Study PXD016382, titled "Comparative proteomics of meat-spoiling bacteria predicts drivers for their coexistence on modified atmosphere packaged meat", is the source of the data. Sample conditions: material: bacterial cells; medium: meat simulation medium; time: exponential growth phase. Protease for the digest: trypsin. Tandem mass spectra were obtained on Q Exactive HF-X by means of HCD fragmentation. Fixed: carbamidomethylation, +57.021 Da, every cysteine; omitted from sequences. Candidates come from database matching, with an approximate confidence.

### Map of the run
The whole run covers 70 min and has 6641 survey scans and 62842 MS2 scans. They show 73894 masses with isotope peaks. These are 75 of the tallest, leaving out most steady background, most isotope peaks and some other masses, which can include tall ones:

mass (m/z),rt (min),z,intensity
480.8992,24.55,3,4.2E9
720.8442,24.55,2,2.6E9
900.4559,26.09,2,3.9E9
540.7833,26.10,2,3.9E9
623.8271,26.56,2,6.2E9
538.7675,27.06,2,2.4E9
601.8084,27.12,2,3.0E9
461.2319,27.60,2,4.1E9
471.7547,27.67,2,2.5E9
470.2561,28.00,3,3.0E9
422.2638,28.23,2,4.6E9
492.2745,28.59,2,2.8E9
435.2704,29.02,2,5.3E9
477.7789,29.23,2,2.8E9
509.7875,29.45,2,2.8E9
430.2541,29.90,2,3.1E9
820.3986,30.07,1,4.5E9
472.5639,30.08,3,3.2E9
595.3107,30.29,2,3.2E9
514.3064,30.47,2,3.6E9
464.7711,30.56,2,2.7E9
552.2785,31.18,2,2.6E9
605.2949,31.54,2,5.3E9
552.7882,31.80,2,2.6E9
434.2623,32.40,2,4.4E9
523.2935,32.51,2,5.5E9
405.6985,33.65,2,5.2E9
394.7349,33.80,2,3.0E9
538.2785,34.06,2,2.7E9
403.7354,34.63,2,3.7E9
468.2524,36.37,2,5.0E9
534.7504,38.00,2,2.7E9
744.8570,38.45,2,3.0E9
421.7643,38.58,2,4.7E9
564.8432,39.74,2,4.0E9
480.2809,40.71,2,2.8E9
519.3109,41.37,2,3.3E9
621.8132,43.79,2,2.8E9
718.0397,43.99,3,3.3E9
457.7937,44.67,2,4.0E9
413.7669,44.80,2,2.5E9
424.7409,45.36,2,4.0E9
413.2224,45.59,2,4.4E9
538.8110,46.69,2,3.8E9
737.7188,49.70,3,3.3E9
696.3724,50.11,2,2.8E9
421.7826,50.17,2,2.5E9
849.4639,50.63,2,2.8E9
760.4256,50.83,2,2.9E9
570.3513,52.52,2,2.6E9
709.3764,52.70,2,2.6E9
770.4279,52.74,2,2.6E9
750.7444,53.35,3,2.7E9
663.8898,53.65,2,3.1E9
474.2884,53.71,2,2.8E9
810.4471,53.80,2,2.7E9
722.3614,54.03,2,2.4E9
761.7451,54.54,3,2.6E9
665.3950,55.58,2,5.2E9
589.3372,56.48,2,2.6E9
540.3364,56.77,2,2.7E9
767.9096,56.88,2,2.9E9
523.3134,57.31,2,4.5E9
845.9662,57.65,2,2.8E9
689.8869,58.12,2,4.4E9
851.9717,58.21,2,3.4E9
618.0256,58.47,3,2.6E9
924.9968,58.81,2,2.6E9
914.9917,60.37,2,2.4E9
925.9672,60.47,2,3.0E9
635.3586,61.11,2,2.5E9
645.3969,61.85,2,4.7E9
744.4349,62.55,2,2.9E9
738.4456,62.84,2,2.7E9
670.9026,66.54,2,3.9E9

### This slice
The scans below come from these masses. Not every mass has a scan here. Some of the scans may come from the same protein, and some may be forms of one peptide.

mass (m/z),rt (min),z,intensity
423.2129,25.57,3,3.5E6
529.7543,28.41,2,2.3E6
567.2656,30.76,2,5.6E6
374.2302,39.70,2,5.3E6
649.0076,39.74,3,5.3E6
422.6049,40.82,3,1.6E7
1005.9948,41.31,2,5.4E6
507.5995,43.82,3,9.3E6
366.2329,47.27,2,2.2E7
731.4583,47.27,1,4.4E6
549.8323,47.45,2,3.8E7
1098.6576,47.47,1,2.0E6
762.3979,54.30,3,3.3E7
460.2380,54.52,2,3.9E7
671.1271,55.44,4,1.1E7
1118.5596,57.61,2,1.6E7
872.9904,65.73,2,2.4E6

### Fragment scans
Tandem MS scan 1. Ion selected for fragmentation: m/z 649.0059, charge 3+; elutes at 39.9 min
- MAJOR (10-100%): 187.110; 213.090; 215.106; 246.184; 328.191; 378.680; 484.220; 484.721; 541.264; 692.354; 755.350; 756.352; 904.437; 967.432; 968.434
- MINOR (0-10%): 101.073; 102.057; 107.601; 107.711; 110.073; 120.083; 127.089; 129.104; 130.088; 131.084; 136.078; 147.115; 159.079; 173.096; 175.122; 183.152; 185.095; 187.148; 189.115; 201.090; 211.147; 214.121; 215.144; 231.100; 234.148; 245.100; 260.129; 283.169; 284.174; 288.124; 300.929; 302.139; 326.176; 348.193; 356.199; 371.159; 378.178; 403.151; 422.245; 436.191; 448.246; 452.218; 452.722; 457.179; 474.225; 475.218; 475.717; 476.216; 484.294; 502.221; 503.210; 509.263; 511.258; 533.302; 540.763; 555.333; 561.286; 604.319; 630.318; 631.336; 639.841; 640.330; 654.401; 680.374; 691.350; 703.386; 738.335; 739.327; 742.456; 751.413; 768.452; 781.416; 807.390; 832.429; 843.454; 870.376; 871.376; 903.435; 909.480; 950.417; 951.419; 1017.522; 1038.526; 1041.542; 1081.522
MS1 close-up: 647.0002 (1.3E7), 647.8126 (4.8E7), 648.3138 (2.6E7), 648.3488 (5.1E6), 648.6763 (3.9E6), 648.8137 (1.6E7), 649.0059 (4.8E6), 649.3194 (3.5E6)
Peak labels: -
ID: no confident match

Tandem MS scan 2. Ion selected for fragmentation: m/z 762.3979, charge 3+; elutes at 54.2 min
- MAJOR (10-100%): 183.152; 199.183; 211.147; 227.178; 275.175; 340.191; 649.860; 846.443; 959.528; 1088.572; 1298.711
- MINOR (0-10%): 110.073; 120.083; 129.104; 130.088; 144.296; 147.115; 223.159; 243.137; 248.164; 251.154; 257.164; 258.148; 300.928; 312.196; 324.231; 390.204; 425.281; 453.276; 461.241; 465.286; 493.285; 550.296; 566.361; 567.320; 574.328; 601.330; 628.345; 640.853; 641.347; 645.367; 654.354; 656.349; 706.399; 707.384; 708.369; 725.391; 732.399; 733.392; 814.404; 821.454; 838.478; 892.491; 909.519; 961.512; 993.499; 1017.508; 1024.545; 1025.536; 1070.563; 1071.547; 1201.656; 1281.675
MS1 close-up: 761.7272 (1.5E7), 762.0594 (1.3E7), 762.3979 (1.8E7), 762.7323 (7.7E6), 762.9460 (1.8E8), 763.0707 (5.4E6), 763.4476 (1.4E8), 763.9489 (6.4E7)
Peak labels:
- 110.073: Imm-H
- 120.083: Imm-F
- 129.104: y1-H2O
- 130.088: y1-NH3
- 147.115: y1
- 223.159: a2
- 248.164: y2
- 251.154: b2
- 465.286: a4
- 493.285: b4
- 601.330: y6-NH3
- 656.349: b5
- 708.369: y12²⁺
- 733.392: y7
- 814.404: y14²⁺
- 993.499: y9
ID: HIELYPDFFKPYDAEAVTK selected as M+2
Probability: 90%
Source protein: GNAT family N-acetyltransferase (RAK27_16165, A0AAW9JX29)

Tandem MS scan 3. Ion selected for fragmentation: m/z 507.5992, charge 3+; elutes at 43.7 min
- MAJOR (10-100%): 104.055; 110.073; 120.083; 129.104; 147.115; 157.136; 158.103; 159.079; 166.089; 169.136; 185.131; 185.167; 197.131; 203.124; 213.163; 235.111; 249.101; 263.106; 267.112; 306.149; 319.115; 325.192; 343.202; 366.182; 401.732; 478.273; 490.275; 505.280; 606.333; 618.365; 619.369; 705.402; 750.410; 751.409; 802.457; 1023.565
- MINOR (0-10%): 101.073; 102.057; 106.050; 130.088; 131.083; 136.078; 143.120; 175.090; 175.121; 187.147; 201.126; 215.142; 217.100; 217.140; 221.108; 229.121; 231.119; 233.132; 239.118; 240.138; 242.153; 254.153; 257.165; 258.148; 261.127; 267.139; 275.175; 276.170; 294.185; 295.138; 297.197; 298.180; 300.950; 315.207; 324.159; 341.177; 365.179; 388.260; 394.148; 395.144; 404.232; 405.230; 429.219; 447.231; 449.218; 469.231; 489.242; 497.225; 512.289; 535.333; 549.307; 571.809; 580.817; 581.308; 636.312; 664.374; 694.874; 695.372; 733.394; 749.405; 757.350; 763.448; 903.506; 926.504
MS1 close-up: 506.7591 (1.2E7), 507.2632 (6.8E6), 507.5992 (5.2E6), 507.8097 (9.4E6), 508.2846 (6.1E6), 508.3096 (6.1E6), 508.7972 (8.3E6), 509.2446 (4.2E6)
Peak labels: -
ID: unknown

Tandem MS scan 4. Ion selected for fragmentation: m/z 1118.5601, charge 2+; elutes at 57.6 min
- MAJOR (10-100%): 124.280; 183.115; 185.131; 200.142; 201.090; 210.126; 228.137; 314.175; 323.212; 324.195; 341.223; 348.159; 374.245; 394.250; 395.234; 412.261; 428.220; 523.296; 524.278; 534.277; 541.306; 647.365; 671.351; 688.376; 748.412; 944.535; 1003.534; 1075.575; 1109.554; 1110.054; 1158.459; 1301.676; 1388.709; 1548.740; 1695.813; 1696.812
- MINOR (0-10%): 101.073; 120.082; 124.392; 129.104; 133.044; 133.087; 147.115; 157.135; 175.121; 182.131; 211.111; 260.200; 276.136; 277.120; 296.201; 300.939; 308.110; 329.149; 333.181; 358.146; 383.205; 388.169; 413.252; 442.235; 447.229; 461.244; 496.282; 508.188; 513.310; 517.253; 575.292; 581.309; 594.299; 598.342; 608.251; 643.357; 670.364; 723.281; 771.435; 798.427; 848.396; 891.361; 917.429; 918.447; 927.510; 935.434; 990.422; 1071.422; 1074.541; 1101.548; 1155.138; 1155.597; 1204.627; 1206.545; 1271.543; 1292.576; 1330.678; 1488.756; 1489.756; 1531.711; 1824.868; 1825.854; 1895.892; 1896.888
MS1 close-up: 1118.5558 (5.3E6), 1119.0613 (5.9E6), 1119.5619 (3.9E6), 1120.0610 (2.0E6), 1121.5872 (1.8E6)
Peak labels:
- 101.073: a1
- 120.082: Imm-F
- 129.104: y1-H2O
- 133.044: Imm-C(cam)
- 147.115: y1
- 157.135: int IA-CO
- 185.131: int IA
- 200.142: a2
- 201.090: int AE
- 210.126: b2-H2O
- 211.111: b2-NH3
- 228.137: b2
- 260.200: y2
- 277.120: int EF
- 308.110: int FC
- 314.175: int IAE
- 323.212: b3-H2O
- 324.195: b3-NH3
- 341.223: b3
- 348.159: int AEF
- 358.146: int PEM
- 374.245: y3
- 388.169: int LCN
- 394.250: b4-H2O
- 395.234: b4-NH3
- 412.261: b4
- 461.244: int IAEF
- 513.310: a5
- 517.253: y4-NH3
- 523.296: b5-H2O
- 524.278: b5-NH3
- 534.277: y4
- 541.306: b5
- 594.299: y10-NH3²⁺
- 647.365: y5
- 670.364: b6-H2O
- 671.351: b6-NH3
- 688.376: b6
- 748.412: y6
- 917.429: b8-H2O
- 927.510: y8-NH3
- 935.434: b8
- 944.535: y8
- 1075.575: y9
- 1109.554: p-H2O²⁺
- 1110.054: p-NH3²⁺
- 1204.627: y10
- 1292.576: b11
- 1301.676: y11
- 1388.709: y12
- 1531.711: y13-NH3
- 1548.740: y13
- 1695.813: y14
- 1696.812: y14 iso1
- 1824.868: y15
- 1895.892: y16
- 1896.888: y16 iso1
ID: QVIAEFCSPEMPVTLCNLK
Probability: 99%
Source protein: Cytidine deaminase (RAK27_09350, A0AAW9JTE7)

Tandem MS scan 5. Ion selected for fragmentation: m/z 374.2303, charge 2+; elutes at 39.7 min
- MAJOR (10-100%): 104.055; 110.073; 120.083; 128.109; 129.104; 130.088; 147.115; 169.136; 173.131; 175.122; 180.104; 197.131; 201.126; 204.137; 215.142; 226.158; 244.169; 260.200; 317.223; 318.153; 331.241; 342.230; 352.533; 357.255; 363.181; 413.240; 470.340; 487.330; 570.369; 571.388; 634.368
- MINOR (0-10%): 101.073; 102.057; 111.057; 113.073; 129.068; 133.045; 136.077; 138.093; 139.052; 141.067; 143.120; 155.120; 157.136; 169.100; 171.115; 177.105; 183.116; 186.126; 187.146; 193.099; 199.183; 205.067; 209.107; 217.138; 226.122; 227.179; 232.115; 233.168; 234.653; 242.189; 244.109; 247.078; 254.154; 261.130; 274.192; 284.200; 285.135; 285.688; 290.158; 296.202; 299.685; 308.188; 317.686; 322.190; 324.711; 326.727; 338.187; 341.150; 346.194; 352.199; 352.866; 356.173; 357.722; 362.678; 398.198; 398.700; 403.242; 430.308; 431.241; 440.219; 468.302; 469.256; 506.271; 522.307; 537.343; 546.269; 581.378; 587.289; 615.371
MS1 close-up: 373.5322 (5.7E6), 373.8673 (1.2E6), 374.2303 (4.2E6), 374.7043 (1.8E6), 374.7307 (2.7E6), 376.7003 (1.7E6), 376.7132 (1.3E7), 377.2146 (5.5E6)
Peak labels:
- 104.055: Imm-M
- 129.104: y1-H2O
- 130.088: y1-NH3
- 147.115: y1
- 186.126: y2-H2O
- 197.131: b2-CH4SO
- 204.137: y2
- 244.169: y5²⁺
- 254.154: b3-CH4SO
- 261.130: b2
- 284.200: int GLL
- 285.688: y6-CH4SO²⁺
- 290.158: a3
- 317.223: y3
- 317.686: y6²⁺
- 318.153: b3
- 342.230: p-CH4SO²⁺
- 403.242: a4
- 430.308: y4
- 431.241: b4
- 487.330: y5
- 537.343: b6-CH4SO
- 570.369: y6-CH4SO
- 634.368: y6
ID: LM[+15.9949]GLLGK
Probability: 99%
Source protein: GNAT family N-acetyltransferase (RAK27_16165, A0AAW9JX29)

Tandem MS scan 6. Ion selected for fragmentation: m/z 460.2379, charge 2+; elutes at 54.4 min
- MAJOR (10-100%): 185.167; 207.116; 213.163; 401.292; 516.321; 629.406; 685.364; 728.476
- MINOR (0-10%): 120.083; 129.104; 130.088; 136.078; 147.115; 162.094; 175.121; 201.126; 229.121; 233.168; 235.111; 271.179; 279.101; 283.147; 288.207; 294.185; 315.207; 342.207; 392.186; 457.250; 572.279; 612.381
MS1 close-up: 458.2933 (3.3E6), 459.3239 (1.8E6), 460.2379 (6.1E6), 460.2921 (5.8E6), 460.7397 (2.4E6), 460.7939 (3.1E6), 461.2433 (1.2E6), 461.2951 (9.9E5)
Peak labels:
- 120.083: Imm-F
- 129.104: y1-H2O
- 130.088: y1-NH3
- 136.078: Imm-Y
- 147.115: y1
- 207.116: a2
- 235.111: b2
- 294.185: y2
- 392.186: int IDY
- 457.250: y3
- 572.279: y4
- 685.364: y5
ID: SFIDYFK
Probability: 99%
Source protein: GNAT family N-acetyltransferase (RAK27_16165, A0AAW9JX29)

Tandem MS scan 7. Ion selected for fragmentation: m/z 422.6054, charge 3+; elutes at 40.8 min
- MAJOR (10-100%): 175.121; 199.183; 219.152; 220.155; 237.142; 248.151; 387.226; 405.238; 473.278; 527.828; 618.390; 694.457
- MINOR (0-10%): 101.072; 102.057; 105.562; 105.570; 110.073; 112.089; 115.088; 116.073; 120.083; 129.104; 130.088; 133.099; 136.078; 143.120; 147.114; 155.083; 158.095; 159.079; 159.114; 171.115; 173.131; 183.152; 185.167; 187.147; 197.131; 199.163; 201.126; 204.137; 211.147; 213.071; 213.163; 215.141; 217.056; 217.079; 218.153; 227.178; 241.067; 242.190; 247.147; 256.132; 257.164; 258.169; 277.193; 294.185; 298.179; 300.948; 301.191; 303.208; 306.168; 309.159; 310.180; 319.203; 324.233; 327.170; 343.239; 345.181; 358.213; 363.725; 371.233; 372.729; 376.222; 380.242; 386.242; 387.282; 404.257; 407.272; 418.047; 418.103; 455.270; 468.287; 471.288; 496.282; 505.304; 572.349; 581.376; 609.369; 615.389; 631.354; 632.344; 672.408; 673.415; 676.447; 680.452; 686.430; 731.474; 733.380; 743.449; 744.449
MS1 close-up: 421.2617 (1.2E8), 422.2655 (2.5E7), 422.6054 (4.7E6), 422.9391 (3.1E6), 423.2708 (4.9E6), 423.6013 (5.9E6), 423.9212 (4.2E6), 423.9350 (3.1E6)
Peak labels: -
ID: not identified

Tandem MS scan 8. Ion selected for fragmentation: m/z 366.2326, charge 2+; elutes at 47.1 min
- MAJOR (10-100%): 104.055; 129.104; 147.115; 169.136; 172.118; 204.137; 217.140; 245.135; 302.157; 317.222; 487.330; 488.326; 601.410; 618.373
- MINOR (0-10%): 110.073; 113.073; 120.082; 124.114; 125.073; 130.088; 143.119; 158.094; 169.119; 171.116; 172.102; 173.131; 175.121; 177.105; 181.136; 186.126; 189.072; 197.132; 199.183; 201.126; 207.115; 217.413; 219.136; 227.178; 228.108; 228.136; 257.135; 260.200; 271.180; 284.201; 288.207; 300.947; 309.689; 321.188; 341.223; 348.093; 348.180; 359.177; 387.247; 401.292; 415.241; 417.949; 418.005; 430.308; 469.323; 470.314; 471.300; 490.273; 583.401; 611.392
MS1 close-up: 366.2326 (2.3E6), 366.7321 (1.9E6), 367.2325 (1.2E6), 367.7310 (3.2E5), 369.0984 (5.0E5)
Relative to scan 5, this peptide measures about 16.00 Da lighter. Shared peaks include scan 5's y1, y2, y3, y4 and y5. Shifted by that mass, divided by the ion's charge: that scan's b2 to 245.135, b3 to 302.157, b4 to 415.241, y6 to 618.373, y6²⁺ to 309.689.
Peak labels:
- 104.055: Imm-M
- 129.104: y1-H2O
- 130.088: y1-NH3
- 143.119: int GL-CO
- 147.115: y1
- 171.116: int GL
- 186.126: y2-H2O
- 189.072: int MG
- 199.183: int LL-CO
- 204.137: y2
- 217.140: a2
- 227.178: int LL
- 245.135: b2
- 284.201: int GLL
- 302.157: b3
- 309.689: y6²⁺
- 317.222: y3
- 341.223: int GLLG
- 387.247: a4
- 415.241: b4
- 430.308: y4
- 487.330: y5
- 618.373: y6
ID: LMGLLGK
Probability: 99%
Source protein: GNAT family N-acetyltransferase (RAK27_16165, A0AAW9JX29)

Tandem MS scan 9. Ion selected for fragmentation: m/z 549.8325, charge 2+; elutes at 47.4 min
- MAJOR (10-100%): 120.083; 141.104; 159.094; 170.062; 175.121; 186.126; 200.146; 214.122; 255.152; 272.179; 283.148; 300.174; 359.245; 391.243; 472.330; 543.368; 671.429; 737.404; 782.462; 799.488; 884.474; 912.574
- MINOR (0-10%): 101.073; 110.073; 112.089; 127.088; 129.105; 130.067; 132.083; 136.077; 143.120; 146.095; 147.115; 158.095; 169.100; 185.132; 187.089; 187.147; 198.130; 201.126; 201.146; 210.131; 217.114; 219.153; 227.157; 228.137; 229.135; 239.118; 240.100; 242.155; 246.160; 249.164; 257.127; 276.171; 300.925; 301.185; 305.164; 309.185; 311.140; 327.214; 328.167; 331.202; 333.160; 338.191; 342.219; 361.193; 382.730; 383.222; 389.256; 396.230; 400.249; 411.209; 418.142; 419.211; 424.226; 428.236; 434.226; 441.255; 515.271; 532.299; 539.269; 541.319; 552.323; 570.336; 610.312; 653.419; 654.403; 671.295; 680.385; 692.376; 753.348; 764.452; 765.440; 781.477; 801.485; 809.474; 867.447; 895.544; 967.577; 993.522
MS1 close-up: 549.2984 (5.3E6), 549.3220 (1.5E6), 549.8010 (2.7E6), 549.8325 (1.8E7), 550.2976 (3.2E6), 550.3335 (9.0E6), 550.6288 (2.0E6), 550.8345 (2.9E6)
Peak labels:
- 101.073: Imm-Q
- 112.089: Imm-R-NH3
- 158.095: y1-NH3
- 159.094: Imm-W
- 175.121: y1
- 185.132: int AI
- 229.135: y2-NH3
- 242.155: int IQ
- 246.160: y2
- 257.127: int QQ
- 272.179: a2
- 300.174: b2
- 328.167: int QQA
- 342.219: y3-NH3
- 359.245: y3
- 400.249: y7²⁺
- 411.209: b3-NH3
- 428.236: b3
- 472.330: y4
- 539.269: b4-NH3
- 541.319: p-NH3²⁺
- 543.368: y5
- 610.312: b5-NH3
- 654.403: y6-NH3
- 671.429: y6
- 782.462: y7-NH3
- 799.488: y7
- 895.544: y8-NH3
- 912.574: y8
ID: WIQQAILAR
Probability: 99%
Source protein: Cytidine deaminase (RAK27_09350, A0AAW9JTE7)

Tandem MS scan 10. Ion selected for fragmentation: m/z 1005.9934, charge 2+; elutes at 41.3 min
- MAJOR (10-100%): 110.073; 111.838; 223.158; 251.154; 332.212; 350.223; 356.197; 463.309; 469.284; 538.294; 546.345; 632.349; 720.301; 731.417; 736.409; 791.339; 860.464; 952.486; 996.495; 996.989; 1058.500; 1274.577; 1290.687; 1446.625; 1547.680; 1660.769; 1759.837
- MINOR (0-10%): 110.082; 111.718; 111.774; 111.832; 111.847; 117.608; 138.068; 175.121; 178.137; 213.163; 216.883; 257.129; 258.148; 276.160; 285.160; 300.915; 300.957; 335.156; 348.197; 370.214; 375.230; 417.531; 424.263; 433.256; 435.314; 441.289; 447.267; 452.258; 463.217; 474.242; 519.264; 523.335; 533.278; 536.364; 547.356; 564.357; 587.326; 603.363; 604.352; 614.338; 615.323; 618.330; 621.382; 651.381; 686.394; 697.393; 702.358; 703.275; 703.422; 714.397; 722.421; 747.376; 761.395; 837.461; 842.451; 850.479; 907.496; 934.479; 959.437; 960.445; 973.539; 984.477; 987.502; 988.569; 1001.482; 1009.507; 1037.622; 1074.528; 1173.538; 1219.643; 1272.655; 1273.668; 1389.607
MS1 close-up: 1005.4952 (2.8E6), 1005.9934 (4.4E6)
Peak labels:
- 110.073: Imm-H
- 175.121: y1
- 213.163: int LV
- 223.158: a2
- 251.154: b2
- 332.212: b3-H2O
- 335.156: y2
- 350.223: b3
- 435.314: a4
- 463.217: y4
- 463.309: b4
- 536.364: a5
- 546.345: b5-H2O
- 564.357: b5
- 621.382: b6
- 703.275: y6-NH3
- 720.301: y6
- 736.409: b7
- 791.339: y7
- 837.461: b8
- 934.479: b9-H2O
- 952.486: b9
- 996.495: p-H2O²⁺
- 996.989: p-NH3²⁺
- 1001.482: y9
- 1009.507: b10
- 1058.500: y10
- 1173.538: y11
- 1219.643: b12
- 1274.577: y12
- 1290.687: b13
- 1389.607: y13
- 1446.625: y14
- 1547.680: y15
- 1660.769: y16
- 1759.837: y17
ID: HLVITGDTDGPIAPCGACR selected as M+1
Probability: 99%
Source protein: Cytidine deaminase (RAK27_09350, A0AAW9JTE7)

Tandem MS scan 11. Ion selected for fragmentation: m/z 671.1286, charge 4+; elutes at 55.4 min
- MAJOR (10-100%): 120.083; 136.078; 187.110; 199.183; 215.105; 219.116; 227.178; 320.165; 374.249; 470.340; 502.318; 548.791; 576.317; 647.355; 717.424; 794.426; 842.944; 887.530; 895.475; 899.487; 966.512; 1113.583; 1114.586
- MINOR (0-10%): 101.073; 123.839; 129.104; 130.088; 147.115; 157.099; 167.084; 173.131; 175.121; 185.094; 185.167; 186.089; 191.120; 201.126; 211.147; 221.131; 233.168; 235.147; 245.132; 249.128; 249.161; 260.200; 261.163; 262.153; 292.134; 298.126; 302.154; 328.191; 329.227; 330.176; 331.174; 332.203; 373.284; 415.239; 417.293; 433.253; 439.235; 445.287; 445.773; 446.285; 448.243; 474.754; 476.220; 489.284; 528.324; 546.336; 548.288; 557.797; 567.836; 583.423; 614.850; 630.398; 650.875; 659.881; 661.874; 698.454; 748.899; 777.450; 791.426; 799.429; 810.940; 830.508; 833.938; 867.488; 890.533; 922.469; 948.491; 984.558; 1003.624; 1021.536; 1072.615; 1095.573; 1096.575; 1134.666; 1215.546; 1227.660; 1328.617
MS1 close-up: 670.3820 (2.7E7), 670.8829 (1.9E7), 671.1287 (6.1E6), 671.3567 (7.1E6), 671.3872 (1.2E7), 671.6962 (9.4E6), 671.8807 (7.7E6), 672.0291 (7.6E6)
Peak labels:
- 101.073: Imm-Q
- 129.104: y1-H2O
- 130.088: y1-NH3
- 136.078: Imm-Y
- 147.115: y1
- 249.161: a2
- 260.200: y2
- 373.284: y3
- 445.773: b7²⁺
- 502.318: b8²⁺
- 567.836: b9²⁺
- 650.875: b11-H2O²⁺
- 659.881: b11²⁺
- 717.424: y6
- 777.450: b6
- 830.508: y7
- 887.530: y8
- 890.533: b7
- 1003.624: b8
- 1072.615: y10
- 1134.666: b9
ID: LYLHHILIMPSYQGQGLSQELLK
Probability: 90%
Source protein: GNAT family N-acetyltransferase (RAK27_16165, A0AAW9JX29)
Likely co-fragmented peptide: IIFATFASNISR (2+), giving y1 175.121, b2 227.178, y2 262.153, b3 374.249, b4 445.287, y4 489.284, b5 546.336, y5 576.317, y6 647.355, y7 794.426, y8 895.475, y9 966.512, y10 1113.583

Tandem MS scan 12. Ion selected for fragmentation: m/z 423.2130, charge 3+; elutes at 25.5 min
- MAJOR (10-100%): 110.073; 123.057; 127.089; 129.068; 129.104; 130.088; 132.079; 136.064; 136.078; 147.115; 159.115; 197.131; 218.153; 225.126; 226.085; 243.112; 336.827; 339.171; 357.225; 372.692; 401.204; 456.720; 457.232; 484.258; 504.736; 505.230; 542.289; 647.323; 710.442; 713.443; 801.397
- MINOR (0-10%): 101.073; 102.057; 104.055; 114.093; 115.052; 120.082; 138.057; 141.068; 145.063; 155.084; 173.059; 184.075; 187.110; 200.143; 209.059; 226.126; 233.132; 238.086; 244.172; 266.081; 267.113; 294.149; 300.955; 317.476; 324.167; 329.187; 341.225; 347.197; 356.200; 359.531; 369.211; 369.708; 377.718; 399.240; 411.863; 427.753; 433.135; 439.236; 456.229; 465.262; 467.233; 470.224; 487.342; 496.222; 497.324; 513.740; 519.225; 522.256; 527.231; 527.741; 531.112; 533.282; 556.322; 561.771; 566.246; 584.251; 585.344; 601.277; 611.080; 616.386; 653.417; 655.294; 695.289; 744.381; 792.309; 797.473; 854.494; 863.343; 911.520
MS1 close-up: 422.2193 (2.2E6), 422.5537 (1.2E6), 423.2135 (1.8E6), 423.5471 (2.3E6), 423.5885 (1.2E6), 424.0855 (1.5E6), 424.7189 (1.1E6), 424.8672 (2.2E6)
Peak labels: -
ID: no peptide assigned

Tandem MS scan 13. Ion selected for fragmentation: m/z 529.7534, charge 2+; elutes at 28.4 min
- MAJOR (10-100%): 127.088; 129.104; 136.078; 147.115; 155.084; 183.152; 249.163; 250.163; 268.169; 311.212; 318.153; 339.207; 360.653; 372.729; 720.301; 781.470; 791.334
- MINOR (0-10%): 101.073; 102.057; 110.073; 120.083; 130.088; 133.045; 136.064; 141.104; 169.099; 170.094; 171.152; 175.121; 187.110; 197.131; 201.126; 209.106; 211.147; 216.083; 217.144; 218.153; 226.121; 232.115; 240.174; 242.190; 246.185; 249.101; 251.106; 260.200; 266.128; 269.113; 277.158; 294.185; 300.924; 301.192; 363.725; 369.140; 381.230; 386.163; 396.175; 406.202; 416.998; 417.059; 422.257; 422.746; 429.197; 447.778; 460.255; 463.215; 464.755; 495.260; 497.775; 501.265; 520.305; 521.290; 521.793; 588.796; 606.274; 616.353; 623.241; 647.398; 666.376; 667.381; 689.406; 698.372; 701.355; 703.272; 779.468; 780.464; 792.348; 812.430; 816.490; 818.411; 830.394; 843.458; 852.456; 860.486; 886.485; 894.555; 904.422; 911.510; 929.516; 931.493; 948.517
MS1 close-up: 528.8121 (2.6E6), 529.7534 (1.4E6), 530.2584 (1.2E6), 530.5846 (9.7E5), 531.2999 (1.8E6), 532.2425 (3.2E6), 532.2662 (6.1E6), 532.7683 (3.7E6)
Peak labels:
- 127.088: a2
- 133.045: Imm-C(cam)
- 141.104: int AP-CO
- 155.084: b2
- 169.099: int AP
- 175.121: y1
- 183.152: int PI-CO
- 211.147: int PI
- 240.174: a3
- 268.169: b3
- 311.212: a4
- 339.207: b4
- 360.653: y6²⁺
- 396.175: y7²⁺
- 463.215: y4
- 623.241: y5
- 703.272: y6-NH3
- 720.301: y6
- 791.334: y7
- 904.422: y8
ID: GPIAPCGACR
Probability: 99%
Source protein: Cytidine deaminase (RAK27_09350, A0AAW9JTE7)

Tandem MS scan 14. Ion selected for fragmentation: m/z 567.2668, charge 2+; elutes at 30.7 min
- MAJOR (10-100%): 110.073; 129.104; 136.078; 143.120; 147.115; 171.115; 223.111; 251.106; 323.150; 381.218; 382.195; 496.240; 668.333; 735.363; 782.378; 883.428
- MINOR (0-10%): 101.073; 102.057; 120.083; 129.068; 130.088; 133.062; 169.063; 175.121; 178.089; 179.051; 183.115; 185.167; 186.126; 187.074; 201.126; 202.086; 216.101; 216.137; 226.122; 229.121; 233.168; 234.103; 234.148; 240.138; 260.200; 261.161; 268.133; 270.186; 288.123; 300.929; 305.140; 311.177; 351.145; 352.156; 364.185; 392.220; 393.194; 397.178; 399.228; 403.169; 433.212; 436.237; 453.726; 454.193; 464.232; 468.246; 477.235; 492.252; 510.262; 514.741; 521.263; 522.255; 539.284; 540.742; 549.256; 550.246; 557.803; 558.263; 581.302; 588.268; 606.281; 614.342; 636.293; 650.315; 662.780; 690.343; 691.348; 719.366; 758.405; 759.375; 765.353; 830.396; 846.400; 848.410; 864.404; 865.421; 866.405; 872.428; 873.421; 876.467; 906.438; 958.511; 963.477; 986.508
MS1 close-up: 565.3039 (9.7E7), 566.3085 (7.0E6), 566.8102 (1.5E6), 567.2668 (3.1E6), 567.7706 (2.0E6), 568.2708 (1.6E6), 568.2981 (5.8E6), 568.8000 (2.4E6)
Peak labels:
- 102.057: Imm-E
- 120.083: Imm-F
- 129.104: y1-H2O
- 130.088: y1-NH3
- 136.078: Imm-Y
- 147.115: y1
- 202.086: int NS
- 216.101: int TN
- 216.137: y2-H2O
- 223.111: a2
- 234.148: y2
- 251.106: b2
- 288.123: int SAE
- 352.156: b3
- 381.218: y3
- 433.212: y8-H2O²⁺
- 492.252: y4-H2O
- 510.262: y4
- 514.741: y9-H2O²⁺
- 558.263: p-H2O²⁺
- 581.302: y5
- 668.333: y6
- 765.353: y7-NH3
- 782.378: y7
- 865.421: y8-H2O
- 866.405: y8-NH3
- 883.428: y8
ID: SYTNSAEFSK
Probability: 99%
Source protein: Holliday junction resolvase RecU (recU, A0AAW9KBH4)

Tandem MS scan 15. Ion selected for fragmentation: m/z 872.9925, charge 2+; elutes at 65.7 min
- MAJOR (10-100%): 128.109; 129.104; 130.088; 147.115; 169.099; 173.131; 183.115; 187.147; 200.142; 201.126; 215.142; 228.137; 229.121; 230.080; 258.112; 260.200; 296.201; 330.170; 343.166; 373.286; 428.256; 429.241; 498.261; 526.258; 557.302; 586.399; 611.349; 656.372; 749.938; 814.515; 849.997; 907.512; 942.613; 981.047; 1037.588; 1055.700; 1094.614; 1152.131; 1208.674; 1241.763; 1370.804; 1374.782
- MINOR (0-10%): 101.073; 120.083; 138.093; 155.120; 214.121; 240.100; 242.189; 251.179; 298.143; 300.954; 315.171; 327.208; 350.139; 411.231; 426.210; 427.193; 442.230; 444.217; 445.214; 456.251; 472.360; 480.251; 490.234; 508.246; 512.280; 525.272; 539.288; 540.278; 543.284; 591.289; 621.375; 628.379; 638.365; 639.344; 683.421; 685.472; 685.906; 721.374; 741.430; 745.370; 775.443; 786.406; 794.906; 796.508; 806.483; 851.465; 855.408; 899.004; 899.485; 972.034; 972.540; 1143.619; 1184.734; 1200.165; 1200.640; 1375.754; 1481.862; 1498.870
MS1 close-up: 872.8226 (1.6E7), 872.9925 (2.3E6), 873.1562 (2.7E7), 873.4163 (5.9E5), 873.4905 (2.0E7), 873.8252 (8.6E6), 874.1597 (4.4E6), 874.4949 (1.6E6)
Peak labels: -
ID: none found

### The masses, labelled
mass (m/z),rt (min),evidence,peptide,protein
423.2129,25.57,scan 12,no label,-
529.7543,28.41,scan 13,GPIAPCGACR,Cytidine deaminase (A0AAW9JTE7)
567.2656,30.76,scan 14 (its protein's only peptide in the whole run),SYTNSAEFSK,recU (rests on one peptide)
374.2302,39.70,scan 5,LM[+15.9949]GLLGK,GNAT family N-acetyltransferase (A0AAW9JX29)
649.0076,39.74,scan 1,no label,-
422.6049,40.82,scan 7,no label,-
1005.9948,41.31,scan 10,HLVITGDTDGPIAPCGACR selected as M+1,Cytidine deaminase (A0AAW9JTE7)
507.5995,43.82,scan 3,no label,-
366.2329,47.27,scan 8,LMGLLGK,GNAT family N-acetyltransferase (A0AAW9JX29)
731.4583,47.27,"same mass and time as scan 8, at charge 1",LMGLLGK,GNAT family N-acetyltransferase (A0AAW9JX29)
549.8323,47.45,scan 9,WIQQAILAR,Cytidine deaminase (A0AAW9JTE7)
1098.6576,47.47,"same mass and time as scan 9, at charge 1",WIQQAILAR,Cytidine deaminase (A0AAW9JTE7)
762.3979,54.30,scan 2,HIELYPDFFKPYDAEAVTK selected as M+2,GNAT family N-acetyltransferase (A0AAW9JX29)
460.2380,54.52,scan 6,SFIDYFK,GNAT family N-acetyltransferase (A0AAW9JX29)
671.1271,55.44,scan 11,LYLHHILIMPSYQGQGLSQELLK,GNAT family N-acetyltransferase (A0AAW9JX29)
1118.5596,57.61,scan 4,QVIAEFCSPEMPVTLCNLK,Cytidine deaminase (A0AAW9JTE7)
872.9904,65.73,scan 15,no label,-

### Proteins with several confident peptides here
- Scans 2, 5, 6, 8 and 11: 4 peptides of GNAT family N-acetyltransferase (RAK27_16165, A0AAW9JX29). These scans cover residues 11-17, 23-48 and 89-111 of its 156 residues.
- Scans 4, 9, 10 and 13: 4 peptides of Cytidine deaminase (RAK27_09350, A0AAW9JTE7). These scans cover residues 9-17 and 75-112 of its 133 residues.